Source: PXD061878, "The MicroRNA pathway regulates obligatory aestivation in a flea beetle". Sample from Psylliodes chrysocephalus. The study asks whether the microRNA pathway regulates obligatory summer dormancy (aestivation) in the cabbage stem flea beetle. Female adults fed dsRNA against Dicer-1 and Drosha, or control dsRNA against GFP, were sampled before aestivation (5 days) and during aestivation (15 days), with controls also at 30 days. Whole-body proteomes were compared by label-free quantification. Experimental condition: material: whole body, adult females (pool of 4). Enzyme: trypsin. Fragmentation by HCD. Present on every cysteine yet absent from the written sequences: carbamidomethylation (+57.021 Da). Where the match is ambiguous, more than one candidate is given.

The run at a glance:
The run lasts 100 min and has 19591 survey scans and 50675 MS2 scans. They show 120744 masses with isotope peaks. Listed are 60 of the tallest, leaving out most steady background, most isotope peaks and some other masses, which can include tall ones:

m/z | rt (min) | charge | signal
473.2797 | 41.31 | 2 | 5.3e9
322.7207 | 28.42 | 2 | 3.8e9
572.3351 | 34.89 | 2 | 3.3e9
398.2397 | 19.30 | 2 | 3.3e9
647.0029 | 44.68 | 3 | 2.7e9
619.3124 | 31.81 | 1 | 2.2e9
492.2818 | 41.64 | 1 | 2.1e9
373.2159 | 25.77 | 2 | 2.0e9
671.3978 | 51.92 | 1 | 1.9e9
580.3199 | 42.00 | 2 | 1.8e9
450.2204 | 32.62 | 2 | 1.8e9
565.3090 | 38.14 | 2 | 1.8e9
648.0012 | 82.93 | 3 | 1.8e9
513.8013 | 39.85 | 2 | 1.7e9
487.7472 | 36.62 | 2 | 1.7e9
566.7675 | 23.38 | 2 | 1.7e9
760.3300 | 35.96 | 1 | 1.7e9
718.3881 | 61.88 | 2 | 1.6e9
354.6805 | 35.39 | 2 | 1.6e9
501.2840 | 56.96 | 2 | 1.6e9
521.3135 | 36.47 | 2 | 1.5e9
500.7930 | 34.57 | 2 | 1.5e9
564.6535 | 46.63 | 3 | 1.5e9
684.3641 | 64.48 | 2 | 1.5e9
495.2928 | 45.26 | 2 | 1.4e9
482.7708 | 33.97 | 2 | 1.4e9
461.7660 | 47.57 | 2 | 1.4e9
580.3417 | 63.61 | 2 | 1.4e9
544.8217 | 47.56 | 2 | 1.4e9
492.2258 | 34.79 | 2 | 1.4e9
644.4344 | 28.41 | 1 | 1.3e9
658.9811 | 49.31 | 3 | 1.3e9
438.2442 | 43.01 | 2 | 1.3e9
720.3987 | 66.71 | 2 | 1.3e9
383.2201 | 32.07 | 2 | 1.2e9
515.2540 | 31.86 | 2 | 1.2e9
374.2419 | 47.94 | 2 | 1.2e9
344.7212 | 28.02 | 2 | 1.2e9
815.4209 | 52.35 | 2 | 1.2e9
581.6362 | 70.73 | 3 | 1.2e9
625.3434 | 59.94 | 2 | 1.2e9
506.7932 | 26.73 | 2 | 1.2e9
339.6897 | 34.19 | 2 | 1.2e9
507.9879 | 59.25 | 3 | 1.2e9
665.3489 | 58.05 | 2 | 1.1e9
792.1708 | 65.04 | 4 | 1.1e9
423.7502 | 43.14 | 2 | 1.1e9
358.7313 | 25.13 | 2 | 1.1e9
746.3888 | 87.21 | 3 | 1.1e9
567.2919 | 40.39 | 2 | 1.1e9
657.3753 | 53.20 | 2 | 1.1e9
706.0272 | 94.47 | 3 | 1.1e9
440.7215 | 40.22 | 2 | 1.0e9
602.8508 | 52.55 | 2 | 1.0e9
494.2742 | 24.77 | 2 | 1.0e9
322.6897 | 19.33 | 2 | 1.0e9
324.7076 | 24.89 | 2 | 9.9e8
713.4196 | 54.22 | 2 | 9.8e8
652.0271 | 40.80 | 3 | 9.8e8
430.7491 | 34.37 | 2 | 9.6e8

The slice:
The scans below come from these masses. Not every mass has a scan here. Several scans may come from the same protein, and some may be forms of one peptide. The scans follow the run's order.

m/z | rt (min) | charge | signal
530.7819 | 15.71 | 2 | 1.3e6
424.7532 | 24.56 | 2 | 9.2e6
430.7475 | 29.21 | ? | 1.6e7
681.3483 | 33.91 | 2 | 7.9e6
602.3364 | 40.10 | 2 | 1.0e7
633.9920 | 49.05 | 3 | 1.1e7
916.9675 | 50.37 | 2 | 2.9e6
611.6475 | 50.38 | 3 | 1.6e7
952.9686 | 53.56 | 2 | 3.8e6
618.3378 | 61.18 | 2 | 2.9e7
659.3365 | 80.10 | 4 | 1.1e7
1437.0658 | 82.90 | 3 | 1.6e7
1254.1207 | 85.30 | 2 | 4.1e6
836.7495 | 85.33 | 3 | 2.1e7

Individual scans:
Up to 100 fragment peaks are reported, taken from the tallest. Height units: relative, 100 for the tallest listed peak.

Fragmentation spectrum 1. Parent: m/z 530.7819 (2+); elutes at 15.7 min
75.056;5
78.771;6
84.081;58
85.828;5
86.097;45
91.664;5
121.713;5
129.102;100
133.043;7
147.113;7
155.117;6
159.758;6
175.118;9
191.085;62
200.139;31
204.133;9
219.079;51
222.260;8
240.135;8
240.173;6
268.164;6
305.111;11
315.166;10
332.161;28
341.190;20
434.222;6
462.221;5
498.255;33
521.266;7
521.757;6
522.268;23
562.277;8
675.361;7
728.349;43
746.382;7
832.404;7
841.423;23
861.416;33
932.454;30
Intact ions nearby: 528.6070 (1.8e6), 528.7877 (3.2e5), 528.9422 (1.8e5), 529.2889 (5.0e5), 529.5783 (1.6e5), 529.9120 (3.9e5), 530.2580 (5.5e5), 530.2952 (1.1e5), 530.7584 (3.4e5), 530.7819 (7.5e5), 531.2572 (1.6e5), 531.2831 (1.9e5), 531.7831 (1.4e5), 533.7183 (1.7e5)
Possible identities:
1) KADALQVCR (confidence 99%)
Source protein: Neurochondrin-like protein (PSYICH_LOCUS10951, A0A9P0GHT7)
Fragment assignments: immonium K-NH3 84.081, immonium L/I 86.097, immonium C(cam) 133.043, y1 175.118, b2 200.139, b3 315.166, y3 434.222, prec-NH3++ 522.268, y4 562.277, y5 675.361, y7 861.416, y8 932.454

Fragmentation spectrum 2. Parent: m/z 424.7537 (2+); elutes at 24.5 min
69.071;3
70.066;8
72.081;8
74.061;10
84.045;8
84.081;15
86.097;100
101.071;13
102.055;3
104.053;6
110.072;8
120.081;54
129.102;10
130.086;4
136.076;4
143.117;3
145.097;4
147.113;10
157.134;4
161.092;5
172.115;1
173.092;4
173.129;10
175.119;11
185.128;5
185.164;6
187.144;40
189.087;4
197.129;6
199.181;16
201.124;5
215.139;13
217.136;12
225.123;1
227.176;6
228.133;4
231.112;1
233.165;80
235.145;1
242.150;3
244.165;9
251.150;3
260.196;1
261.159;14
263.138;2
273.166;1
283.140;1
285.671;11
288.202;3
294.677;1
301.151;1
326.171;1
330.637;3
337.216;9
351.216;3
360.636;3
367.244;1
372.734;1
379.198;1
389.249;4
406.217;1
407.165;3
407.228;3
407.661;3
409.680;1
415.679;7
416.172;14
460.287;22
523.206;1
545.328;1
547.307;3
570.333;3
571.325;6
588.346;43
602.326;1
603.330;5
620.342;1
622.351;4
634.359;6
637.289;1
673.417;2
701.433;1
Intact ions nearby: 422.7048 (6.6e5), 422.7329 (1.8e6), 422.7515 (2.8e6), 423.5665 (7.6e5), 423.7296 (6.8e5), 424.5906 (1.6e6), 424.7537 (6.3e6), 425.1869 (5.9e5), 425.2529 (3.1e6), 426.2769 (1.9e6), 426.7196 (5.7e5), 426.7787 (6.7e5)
Possible identities:
1) FIQATIR (confidence 99%)
Source protein: Neurochondrin-like protein (PSYICH_LOCUS10951, A0A9P0GHT7)
Fragment assignments: immonium T 74.061, immonium Q-NH3 84.045, immonium L/I 86.097, immonium Q 101.071, immonium F 120.081, AT-CO internal 145.097, AT internal 173.092, y1 175.119, TI-CO internal 187.144, TI-H2O internal 197.129, TI internal 215.139, a2 233.165, IQ internal 242.150, b2 261.159, QAT-H2O internal 283.140, y5-H2O++ 285.671, y2 288.202, y5++ 294.677, QAT internal 301.151, y6++ 351.216, y3 389.249, y4 460.287, y5-H2O 570.333, y5-NH3 571.325, y5 588.346, y6 701.433

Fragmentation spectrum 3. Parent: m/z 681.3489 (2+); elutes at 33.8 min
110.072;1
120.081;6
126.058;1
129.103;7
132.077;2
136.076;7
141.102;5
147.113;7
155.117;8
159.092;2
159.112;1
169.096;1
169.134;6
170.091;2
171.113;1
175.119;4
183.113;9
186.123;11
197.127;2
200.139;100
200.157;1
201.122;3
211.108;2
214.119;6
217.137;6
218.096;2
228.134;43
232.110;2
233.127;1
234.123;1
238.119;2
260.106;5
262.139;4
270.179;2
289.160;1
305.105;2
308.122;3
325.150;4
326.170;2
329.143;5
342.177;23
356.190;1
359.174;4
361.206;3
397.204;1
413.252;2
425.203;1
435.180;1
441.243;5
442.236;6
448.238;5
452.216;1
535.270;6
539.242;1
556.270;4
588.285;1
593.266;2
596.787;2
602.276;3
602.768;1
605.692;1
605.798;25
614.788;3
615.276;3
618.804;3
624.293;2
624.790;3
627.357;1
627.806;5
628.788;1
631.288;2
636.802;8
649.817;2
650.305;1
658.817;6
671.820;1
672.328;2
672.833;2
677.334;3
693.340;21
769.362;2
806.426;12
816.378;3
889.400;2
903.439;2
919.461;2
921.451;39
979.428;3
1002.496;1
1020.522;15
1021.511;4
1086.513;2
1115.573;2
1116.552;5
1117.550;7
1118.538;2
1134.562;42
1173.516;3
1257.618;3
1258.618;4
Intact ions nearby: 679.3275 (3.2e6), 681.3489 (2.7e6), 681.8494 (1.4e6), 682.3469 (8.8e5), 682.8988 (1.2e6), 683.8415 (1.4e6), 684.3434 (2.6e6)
Possible identities:
1) NINVDISASSVDK (confidence 99%)
Source protein: Ig-like domain-containing protein (PSYICH_LOCUS3602, A0A9P0CGF5)
Fragment assignments: y1-H2O 129.103, y1 147.113, IS-H2O internal 183.113, NV-CO internal 186.123, a2 200.139, IS internal 201.122, b2-NH3 211.108, NV internal 214.119, b2 228.134, y2 262.139, b3-NH3 325.150, NVD internal 329.143, b3 342.177, y3 361.206, a4 413.252, b4 441.243, y4 448.238, y9-H2O++ 452.216, y5 535.270, b5-NH3 539.242, b5 556.270, prec-NH3++ 672.833, y7 693.340, y8 806.426, y9-H2O 903.439, y9 921.451, y10-H2O 1002.496, y10 1020.522, y11-H2O 1116.552, y11-NH3 1117.550, y11 1134.562

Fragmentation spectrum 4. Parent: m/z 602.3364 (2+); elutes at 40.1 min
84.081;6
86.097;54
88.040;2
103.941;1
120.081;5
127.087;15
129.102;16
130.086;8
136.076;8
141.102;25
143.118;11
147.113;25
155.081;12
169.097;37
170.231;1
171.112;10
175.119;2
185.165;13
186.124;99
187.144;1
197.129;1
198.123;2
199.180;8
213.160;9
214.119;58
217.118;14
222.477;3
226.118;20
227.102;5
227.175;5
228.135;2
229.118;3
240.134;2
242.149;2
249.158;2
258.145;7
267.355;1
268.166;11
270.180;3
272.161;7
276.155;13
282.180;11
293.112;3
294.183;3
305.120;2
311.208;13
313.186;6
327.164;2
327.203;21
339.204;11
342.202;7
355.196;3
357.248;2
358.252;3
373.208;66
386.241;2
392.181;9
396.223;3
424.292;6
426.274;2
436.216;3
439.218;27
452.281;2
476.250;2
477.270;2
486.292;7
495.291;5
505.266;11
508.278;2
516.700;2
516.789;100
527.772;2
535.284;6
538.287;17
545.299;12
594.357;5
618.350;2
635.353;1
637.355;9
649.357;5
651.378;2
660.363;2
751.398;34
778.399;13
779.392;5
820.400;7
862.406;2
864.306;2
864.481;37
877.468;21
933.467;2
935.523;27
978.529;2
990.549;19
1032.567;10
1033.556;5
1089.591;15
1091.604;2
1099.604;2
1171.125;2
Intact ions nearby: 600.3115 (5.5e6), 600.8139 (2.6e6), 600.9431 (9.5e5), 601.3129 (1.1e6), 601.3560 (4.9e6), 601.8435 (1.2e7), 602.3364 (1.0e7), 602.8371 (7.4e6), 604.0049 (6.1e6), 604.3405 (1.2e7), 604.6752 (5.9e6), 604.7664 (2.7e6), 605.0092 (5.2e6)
Possible identities:
1) NVIVEYIPEK (confidence 99%)
Source protein: Ig-like domain-containing protein (PSYICH_LOCUS3602, A0A9P0CGF5)
Fragment assignments: immonium K-NH3 84.081, immonium L/I 86.097, y1-H2O 129.102, y1-NH3 130.086, immonium Y 136.076, y1 147.113, a2 186.124, b2 214.119, y2-H2O 258.145, y2 276.155, b3 327.203, IVE internal 342.202, y3-H2O 355.196, y3 373.208, VEY internal 392.181, b4 426.274, y4 486.292, IVEY internal 505.266, b5-NH3 538.287, y5 649.357, y6 778.399, y7 877.468, y8 990.549

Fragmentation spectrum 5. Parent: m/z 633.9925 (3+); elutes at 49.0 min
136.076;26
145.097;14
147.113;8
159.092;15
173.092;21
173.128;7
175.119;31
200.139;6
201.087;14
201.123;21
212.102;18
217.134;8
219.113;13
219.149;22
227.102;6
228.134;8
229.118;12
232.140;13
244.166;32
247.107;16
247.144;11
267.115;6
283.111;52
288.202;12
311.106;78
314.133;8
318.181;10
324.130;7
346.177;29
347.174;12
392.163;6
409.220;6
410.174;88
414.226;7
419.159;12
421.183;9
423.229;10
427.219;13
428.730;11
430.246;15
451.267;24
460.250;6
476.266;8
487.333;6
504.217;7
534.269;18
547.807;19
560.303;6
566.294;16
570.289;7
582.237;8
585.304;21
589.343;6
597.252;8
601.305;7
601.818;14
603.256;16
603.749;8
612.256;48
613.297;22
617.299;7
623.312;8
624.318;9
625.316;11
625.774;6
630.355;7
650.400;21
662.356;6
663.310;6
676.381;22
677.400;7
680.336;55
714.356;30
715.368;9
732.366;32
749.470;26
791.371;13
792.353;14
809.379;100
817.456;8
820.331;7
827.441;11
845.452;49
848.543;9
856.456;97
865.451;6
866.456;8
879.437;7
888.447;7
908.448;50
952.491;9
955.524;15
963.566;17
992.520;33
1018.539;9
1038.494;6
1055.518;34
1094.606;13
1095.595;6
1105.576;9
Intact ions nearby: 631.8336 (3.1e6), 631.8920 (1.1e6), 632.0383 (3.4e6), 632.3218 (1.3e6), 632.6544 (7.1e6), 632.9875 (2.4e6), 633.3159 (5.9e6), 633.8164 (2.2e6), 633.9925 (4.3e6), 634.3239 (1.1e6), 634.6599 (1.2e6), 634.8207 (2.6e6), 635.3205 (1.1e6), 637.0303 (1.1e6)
Possible identities:
1) LPHGEPTIFVENDYLR (confidence 99%)
Source protein: Ig-like domain-containing protein (PSYICH_LOCUS3602, A0A9P0CGF5)
Fragment assignments: immonium Y 136.076, y1 175.119, y2 288.202, HGE internal 324.130, b8-H2O++ 414.226, PHGE internal 421.183, b8++ 423.229, y3 451.267, b5 534.269, y4 566.294, b11-H2O++ 601.818, y5-NH3 663.310, y5 680.336, b7-H2O 714.356, b7 732.366, y6-H2O 791.371, y6-NH3 792.353, y6 809.379, a8 817.456, b8-H2O 827.441, b8 845.452, y7 908.448, b9 992.520, y8-NH3 1038.494, y8 1055.518
Likely co-fragmented peptide: M(+15.99)YVPESLWPK, 2+, precursor 633.32. Ions: y1 147.113, y2 244.166, b2 311.106, b3 410.174, y3 430.246, y7 856.456, y8 955.524

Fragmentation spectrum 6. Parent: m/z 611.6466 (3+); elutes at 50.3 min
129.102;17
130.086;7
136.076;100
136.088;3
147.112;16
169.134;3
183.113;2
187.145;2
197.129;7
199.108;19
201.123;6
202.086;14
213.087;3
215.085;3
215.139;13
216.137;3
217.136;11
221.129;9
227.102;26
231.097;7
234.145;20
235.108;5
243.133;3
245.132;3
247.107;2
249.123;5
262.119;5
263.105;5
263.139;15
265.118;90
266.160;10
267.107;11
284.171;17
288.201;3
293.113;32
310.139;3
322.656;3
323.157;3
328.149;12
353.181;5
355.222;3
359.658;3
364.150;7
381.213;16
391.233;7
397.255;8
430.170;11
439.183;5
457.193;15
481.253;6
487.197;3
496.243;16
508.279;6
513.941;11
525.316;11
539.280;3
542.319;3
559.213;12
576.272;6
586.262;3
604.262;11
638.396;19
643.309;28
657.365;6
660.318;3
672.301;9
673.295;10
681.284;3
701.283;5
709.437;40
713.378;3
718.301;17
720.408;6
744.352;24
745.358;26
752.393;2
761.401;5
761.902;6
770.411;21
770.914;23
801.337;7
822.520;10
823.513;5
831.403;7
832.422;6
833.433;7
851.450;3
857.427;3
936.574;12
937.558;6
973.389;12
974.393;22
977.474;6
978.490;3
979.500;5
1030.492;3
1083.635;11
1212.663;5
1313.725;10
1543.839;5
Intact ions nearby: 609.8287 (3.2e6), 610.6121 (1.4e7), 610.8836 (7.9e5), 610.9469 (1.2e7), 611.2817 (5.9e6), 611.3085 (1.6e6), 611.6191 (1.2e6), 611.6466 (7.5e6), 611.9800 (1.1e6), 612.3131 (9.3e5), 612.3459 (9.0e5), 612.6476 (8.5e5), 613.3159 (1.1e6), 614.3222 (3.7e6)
Possible identities:
1) YEPETEFNIALQLHK as its M+1 isotope (confidence 99%)
Source protein: Ig-like domain-containing protein (PSYICH_LOCUS3602, A0A9P0CGF5)
Fragment assignments: y1-H2O 129.102, y1-NH3 130.086, immonium Y 136.076, y1 147.112, EP-CO internal 199.108, ET-H2O internal 213.087, EP internal 227.102, ET internal 231.097, FN internal 262.119, a2 265.118, y2-H2O 266.160, y2 284.171, b2 293.113, PET-H2O internal 310.139, PET internal 328.149, y6++ 355.222, y3 397.255, EPET internal 457.193, y13+++ 513.941, y4 525.316, y9++ 542.319, PETEF internal 604.262, y5 638.396, y11++ 657.365, y6 709.437, y12-NH3++ 713.378, PETEFN internal 718.301, y13-H2O++ 761.401, y13-NH3++ 761.902, y13++ 770.411, y13++ isotope 770.914, y7 822.520, y8 936.574, y9 1083.635, y10 1212.663, y11 1313.725

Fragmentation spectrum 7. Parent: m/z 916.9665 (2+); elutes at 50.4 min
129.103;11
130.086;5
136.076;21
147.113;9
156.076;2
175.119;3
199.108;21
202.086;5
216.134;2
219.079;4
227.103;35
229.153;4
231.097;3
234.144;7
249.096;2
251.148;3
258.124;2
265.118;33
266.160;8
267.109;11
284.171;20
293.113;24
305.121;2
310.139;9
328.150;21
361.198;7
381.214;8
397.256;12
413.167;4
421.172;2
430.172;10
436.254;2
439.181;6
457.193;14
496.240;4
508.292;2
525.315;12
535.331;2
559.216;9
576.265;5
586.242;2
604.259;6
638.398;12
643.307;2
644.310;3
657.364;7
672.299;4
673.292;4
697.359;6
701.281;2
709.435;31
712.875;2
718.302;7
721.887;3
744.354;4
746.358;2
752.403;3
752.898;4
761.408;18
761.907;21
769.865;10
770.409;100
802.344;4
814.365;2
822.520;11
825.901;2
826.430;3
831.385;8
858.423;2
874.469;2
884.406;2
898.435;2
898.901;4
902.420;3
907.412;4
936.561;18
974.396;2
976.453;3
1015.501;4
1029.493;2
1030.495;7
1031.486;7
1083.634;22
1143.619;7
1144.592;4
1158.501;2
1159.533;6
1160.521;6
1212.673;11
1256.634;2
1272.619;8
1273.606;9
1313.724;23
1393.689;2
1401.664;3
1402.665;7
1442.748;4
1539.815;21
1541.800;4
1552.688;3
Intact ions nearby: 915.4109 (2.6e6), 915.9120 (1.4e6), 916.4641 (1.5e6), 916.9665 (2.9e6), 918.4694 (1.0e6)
Possible identities:
1) YEPETEFNIALQLHK as its M+1 isotope (confidence 99%)
Source protein: Ig-like domain-containing protein (PSYICH_LOCUS3602, A0A9P0CGF5)
Fragment assignments: y1-H2O 129.103, y1-NH3 130.086, immonium Y 136.076, y1 147.113, EP-CO internal 199.108, EP internal 227.103, ET internal 231.097, LH internal 251.148, a2 265.118, y2-H2O 266.160, y2 284.171, b2 293.113, PET-H2O internal 310.139, PET internal 328.150, y3 397.256, EPET internal 457.193, y4-NH3 508.292, y4 525.315, PETEF internal 604.259, y5 638.398, y11++ 657.364, y6 709.435, y12-H2O++ 712.875, PETEFN internal 718.302, y12++ 721.887, y13-H2O++ 761.408, y13-H2O++ isotope 761.907, y13++ 770.409, y7 822.520, y8 936.561, y9 1083.634, y10 1212.673, y11 1313.724, y13 1539.815

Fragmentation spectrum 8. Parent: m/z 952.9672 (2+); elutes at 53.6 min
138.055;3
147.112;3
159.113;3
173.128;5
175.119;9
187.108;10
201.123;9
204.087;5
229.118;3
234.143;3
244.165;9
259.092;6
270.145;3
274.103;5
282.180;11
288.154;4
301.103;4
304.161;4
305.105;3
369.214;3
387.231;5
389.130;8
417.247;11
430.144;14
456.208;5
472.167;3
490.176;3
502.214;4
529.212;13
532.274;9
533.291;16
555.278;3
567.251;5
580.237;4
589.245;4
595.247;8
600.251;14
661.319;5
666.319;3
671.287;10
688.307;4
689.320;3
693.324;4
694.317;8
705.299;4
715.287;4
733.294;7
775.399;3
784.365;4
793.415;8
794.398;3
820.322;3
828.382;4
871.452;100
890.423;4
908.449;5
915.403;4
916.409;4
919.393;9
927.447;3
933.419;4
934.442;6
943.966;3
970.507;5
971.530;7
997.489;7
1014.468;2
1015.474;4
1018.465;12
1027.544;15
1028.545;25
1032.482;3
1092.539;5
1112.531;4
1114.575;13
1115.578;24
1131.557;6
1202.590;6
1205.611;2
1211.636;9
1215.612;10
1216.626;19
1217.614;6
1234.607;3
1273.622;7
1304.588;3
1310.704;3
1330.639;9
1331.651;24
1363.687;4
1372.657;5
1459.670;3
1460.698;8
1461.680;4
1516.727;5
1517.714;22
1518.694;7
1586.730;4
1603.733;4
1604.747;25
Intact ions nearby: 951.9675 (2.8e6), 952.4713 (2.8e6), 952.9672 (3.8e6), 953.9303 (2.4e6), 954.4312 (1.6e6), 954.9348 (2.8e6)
Possible identities:
1) DLNDHVTIGFPYPTTSK (confidence 90%)
Source protein: Ig-like domain-containing protein (PSYICH_LOCUS3602, A0A9P0CGF5)
Fragment assignments: y1 147.112, a2 201.123, b2 229.118, y2 234.143, y5 533.291, a5 567.251, b5 595.247, a6 666.319, b6 694.317, y7-H2O 775.399, y7 793.415, b8-H2O 890.423, b8 908.449, prec-H2O++ 943.966, y9 997.489, b10 1112.531, y11 1211.636, y12 1310.704, b12 1372.657

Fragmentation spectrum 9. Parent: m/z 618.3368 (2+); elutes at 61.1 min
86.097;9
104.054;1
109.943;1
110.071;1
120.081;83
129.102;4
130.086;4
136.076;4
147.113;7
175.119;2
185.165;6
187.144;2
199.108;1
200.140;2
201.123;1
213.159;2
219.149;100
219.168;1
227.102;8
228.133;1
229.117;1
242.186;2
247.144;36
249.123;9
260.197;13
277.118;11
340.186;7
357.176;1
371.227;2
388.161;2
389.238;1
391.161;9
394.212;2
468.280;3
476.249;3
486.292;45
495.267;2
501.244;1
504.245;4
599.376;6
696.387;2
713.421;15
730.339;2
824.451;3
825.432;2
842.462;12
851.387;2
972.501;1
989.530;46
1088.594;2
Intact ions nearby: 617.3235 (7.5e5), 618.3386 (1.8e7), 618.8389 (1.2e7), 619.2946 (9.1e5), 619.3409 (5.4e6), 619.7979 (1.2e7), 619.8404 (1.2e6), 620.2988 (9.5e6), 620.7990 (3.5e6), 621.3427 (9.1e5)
Possible identities:
1) FVFENLPELK (confidence 99%)
Source protein: Neurochondrin-like protein (PSYICH_LOCUS10951, A0A9P0GHT7)
Fragment assignments: immonium L/I 86.097, immonium F 120.081, y1-H2O 129.102, y1-NH3 130.086, y1 147.113, PE-CO internal 199.108, NL-CO internal 200.140, a2 219.149, PE internal 227.102, NL internal 228.133, y2-H2O 242.186, b2 247.144, FE-CO internal 249.123, y2 260.197, FE internal 277.118, LPE internal 340.186, ENL internal 357.176, y3-H2O 371.227, y3 389.238, FEN internal 391.161, b3 394.212, y4-H2O 468.280, y4 486.292, y8++ 495.267, FENL internal 504.245, y5 599.376, y6-NH3 696.387, y6 713.421, y7-H2O 824.451, y7-NH3 825.432, y7 842.462, y8-NH3 972.501, y8 989.530, y9 1088.594

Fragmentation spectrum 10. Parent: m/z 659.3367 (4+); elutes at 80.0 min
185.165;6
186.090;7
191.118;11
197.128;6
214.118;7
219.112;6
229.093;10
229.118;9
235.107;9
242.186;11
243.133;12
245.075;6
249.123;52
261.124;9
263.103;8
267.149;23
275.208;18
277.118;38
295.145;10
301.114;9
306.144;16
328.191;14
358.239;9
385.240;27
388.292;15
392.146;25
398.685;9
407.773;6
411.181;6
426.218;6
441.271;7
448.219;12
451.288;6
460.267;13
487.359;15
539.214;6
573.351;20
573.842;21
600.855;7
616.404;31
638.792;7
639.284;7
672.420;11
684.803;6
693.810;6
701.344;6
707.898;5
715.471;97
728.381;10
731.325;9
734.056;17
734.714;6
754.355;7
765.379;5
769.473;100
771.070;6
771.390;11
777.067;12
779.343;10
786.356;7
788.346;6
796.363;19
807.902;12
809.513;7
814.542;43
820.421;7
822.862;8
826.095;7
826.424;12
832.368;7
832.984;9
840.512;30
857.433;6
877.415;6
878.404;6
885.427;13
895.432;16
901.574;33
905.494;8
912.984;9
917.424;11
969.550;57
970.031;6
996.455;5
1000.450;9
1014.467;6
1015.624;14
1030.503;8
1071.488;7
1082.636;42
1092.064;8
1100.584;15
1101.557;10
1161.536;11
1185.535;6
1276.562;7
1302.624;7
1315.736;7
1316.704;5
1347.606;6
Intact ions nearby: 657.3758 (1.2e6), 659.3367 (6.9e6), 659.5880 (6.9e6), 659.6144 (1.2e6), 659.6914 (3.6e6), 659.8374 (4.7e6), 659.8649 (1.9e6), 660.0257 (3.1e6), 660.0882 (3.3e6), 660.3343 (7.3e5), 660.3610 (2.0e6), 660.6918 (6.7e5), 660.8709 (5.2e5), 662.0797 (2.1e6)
Possible identities:
1) SAFEDFLCHLVDANNSVVEVLKK (confidence 99%)
Source protein: Neurochondrin-like protein (PSYICH_LOCUS10951, A0A9P0GHT7)
Fragment assignments: y2 275.208, DAN internal 301.114, b3 306.144, y6++ 358.239, y3 388.292, FED internal 392.146, y7++ 407.773, LCH internal 411.181, VEVL internal 441.271, y8++ 451.288, y4 487.359, FEDF internal 539.214, y11++ 600.855, y5 616.404, y13++ 707.898, y6 715.471, y19+++ 734.056, y20+++ 777.067, y7 814.542, y21+++ 826.095, y21+++ isotope 826.424, y15++ 832.984, y8 901.574, y16++ 912.984, y9 1015.624, y19-NH3++ 1092.064, y19++ 1100.584, y12 1315.736

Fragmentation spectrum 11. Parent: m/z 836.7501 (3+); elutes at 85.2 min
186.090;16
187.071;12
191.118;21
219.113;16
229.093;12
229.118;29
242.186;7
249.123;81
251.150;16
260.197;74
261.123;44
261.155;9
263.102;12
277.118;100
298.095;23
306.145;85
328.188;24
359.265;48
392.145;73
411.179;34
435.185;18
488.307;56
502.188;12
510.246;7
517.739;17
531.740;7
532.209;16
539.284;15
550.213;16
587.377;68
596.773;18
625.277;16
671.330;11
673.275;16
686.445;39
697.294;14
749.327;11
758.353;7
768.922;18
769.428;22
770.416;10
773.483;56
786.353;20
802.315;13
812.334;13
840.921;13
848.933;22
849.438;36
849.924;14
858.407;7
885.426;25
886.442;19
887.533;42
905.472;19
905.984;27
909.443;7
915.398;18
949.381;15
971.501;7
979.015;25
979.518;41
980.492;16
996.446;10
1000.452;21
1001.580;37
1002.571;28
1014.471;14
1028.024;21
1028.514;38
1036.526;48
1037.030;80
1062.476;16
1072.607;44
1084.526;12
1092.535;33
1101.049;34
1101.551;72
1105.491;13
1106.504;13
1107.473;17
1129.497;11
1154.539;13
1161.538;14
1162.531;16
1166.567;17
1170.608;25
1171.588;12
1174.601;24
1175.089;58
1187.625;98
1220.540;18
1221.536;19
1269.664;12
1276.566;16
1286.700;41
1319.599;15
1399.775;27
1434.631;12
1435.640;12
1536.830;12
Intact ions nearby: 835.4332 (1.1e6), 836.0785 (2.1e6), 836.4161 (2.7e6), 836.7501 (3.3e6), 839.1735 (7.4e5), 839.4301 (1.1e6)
Possible identities:
1) SAFEDFLCHLVDANNSVVEVLK as its M+2 isotope (confidence 99%)
Source protein: Neurochondrin-like protein (PSYICH_LOCUS10951, A0A9P0GHT7)
Fragment assignments: DA internal 187.071, AF-CO internal 191.118, AF internal 219.113, NN internal 229.093, VE internal 229.118, y2-H2O 242.186, FE-CO internal 249.123, HL internal 251.150, y2 260.197, DF internal 263.102, FE internal 277.118, CH internal 298.095, b3 306.145, LVD internal 328.188, y3 359.265, FED internal 392.145, LCH internal 411.179, b4 435.185, y4 488.307, CHLV internal 510.246, b5-H2O 532.209, b5 550.213, y5 587.377, y6 686.445, b6 697.294, y14++ 768.922, y14++ isotope 769.428, y7 773.483, y15++ 848.933, y15++ isotope 849.438, y8 887.533, y16++ 905.472, y17++ 979.015, y17++ isotope 979.518, y9 1001.580, y18-NH3++ 1028.024, y18++ 1036.526, y18++ isotope 1037.030, y10 1072.607, y19-NH3++ 1092.535, y19++ 1101.049, y19++ isotope 1101.551, b9 1107.473, y11-NH3 1170.608, y20++ 1174.601, y11 1187.625, b10 1220.540, b10 isotope 1221.536, y12-NH3 1269.664, y12 1286.700, b11 1319.599, y13 1399.775, b12 1434.631, b12 isotope 1435.640, y14 1536.830

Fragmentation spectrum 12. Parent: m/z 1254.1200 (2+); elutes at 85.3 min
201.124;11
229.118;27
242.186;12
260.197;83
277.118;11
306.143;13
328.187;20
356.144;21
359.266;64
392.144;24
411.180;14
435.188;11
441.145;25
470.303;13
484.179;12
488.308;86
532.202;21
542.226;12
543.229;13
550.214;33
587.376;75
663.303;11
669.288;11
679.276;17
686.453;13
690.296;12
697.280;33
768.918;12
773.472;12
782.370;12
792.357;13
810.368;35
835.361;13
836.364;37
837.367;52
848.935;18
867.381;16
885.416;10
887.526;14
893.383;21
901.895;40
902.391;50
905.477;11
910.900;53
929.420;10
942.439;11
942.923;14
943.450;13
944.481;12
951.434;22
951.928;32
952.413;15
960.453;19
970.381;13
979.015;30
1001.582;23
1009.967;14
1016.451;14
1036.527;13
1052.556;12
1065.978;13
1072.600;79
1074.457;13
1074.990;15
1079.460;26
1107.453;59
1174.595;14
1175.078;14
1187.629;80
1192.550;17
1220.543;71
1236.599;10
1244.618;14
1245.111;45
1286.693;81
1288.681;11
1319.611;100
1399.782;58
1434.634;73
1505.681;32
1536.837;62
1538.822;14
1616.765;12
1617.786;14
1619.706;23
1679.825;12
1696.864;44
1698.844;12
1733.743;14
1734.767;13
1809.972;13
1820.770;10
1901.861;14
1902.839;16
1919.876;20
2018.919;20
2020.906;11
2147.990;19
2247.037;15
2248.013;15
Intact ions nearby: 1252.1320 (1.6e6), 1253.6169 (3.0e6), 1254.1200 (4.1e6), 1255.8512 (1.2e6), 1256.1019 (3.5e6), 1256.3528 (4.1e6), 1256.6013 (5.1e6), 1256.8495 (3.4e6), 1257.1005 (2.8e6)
Possible identities:
1) SAFEDFLCHLVDANNSVVEVLK as its M+1 isotope (confidence 99%)
Source protein: Neurochondrin-like protein (PSYICH_LOCUS10951, A0A9P0GHT7)
Fragment assignments: VE-CO internal 201.124, VE internal 229.118, y2-H2O 242.186, y2 260.197, FE internal 277.118, b3 306.143, LVD internal 328.187, y3 359.266, FED internal 392.144, LCH internal 411.180, b4 435.188, y4-H2O 470.303, y4 488.308, b5-H2O 532.202, b5 550.214, y5 587.376, a6 669.288, b6-H2O 679.276, y6 686.453, b6 697.280, y14++ 768.918, y7 773.472, a7 782.370, b7-H2O 792.357, b7 810.368, y15++ 848.935, b15++ 867.381, y8 887.526, b16-H2O++ 901.895, b16-NH3++ 902.391, y16++ 905.477, b16++ 910.900, b17-H2O++ 951.434, b17-NH3++ 951.928, y17++ 979.015, b18++ 1009.967, y18++ 1036.527, b19-NH3++ 1065.978, y10 1072.600, a9 1079.460, b9 1107.453, y20++ 1174.595, y11 1187.629, a10 1192.550, b10 1220.543, prec-H2O++ 1244.618, prec-NH3++ 1245.111, y12 1286.693, b11 1319.611, y13 1399.782, b12 1434.634, b13 1505.681, y14 1536.837, b14 1619.706, y15-NH3 1679.825, y15 1696.864, b15 1733.743, y16 1809.972, b16 1820.770, b17-H2O 1901.861, b17-NH3 1902.839, b17 1919.876, b18 2018.919, b19 2147.990, b20 2247.037

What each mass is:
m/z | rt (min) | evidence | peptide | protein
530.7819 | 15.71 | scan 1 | KADALQVCR | Neurochondrin-like protein (A0A9P0GHT7)
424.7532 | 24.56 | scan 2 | FIQATIR | Neurochondrin-like protein (A0A9P0GHT7)
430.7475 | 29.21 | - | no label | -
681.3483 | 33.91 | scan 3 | NINVDISASSVDK | Ig-like domain-containing protein (A0A9P0CGF5)
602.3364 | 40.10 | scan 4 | NVIVEYIPEK | Ig-like domain-containing protein (A0A9P0CGF5)
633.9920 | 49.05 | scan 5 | LPHGEPTIFVENDYLR | Ig-like domain-containing protein (A0A9P0CGF5)
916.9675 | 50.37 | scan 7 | YEPETEFNIALQLHK as its M+1 isotope | Ig-like domain-containing protein (A0A9P0CGF5)
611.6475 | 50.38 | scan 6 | YEPETEFNIALQLHK as its M+1 isotope | Ig-like domain-containing protein (A0A9P0CGF5)
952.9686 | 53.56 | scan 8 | DLNDHVTIGFPYPTTSK | Ig-like domain-containing protein (A0A9P0CGF5)
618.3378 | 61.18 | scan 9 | FVFENLPELK | Neurochondrin-like protein (A0A9P0GHT7)
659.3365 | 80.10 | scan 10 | SAFEDFLCHLVDANNSVVEVLKK | Neurochondrin-like protein (A0A9P0GHT7)
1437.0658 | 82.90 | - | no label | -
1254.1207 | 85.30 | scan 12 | SAFEDFLCHLVDANNSVVEVLK as its M+1 isotope | Neurochondrin-like protein (A0A9P0GHT7)
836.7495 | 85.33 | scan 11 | SAFEDFLCHLVDANNSVVEVLK as its M+2 isotope | Neurochondrin-like protein (A0A9P0GHT7)

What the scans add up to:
- Scans 1, 2, 9, 10, 11 and 12: 5 peptides of Neurochondrin-like protein (PSYICH_LOCUS10951, A0A9P0GHT7). These scans cover residues 551-560, 597-603 and 686-716 of its 730 residues.
- Scans 3, 4, 5, 6, 7 and 8: 5 peptides of Ig-like domain-containing protein (PSYICH_LOCUS3602, A0A9P0CGF5). These scans cover residues 22-31, 81-93, 187-201, 369-384 and 420-436 of its 512 residues.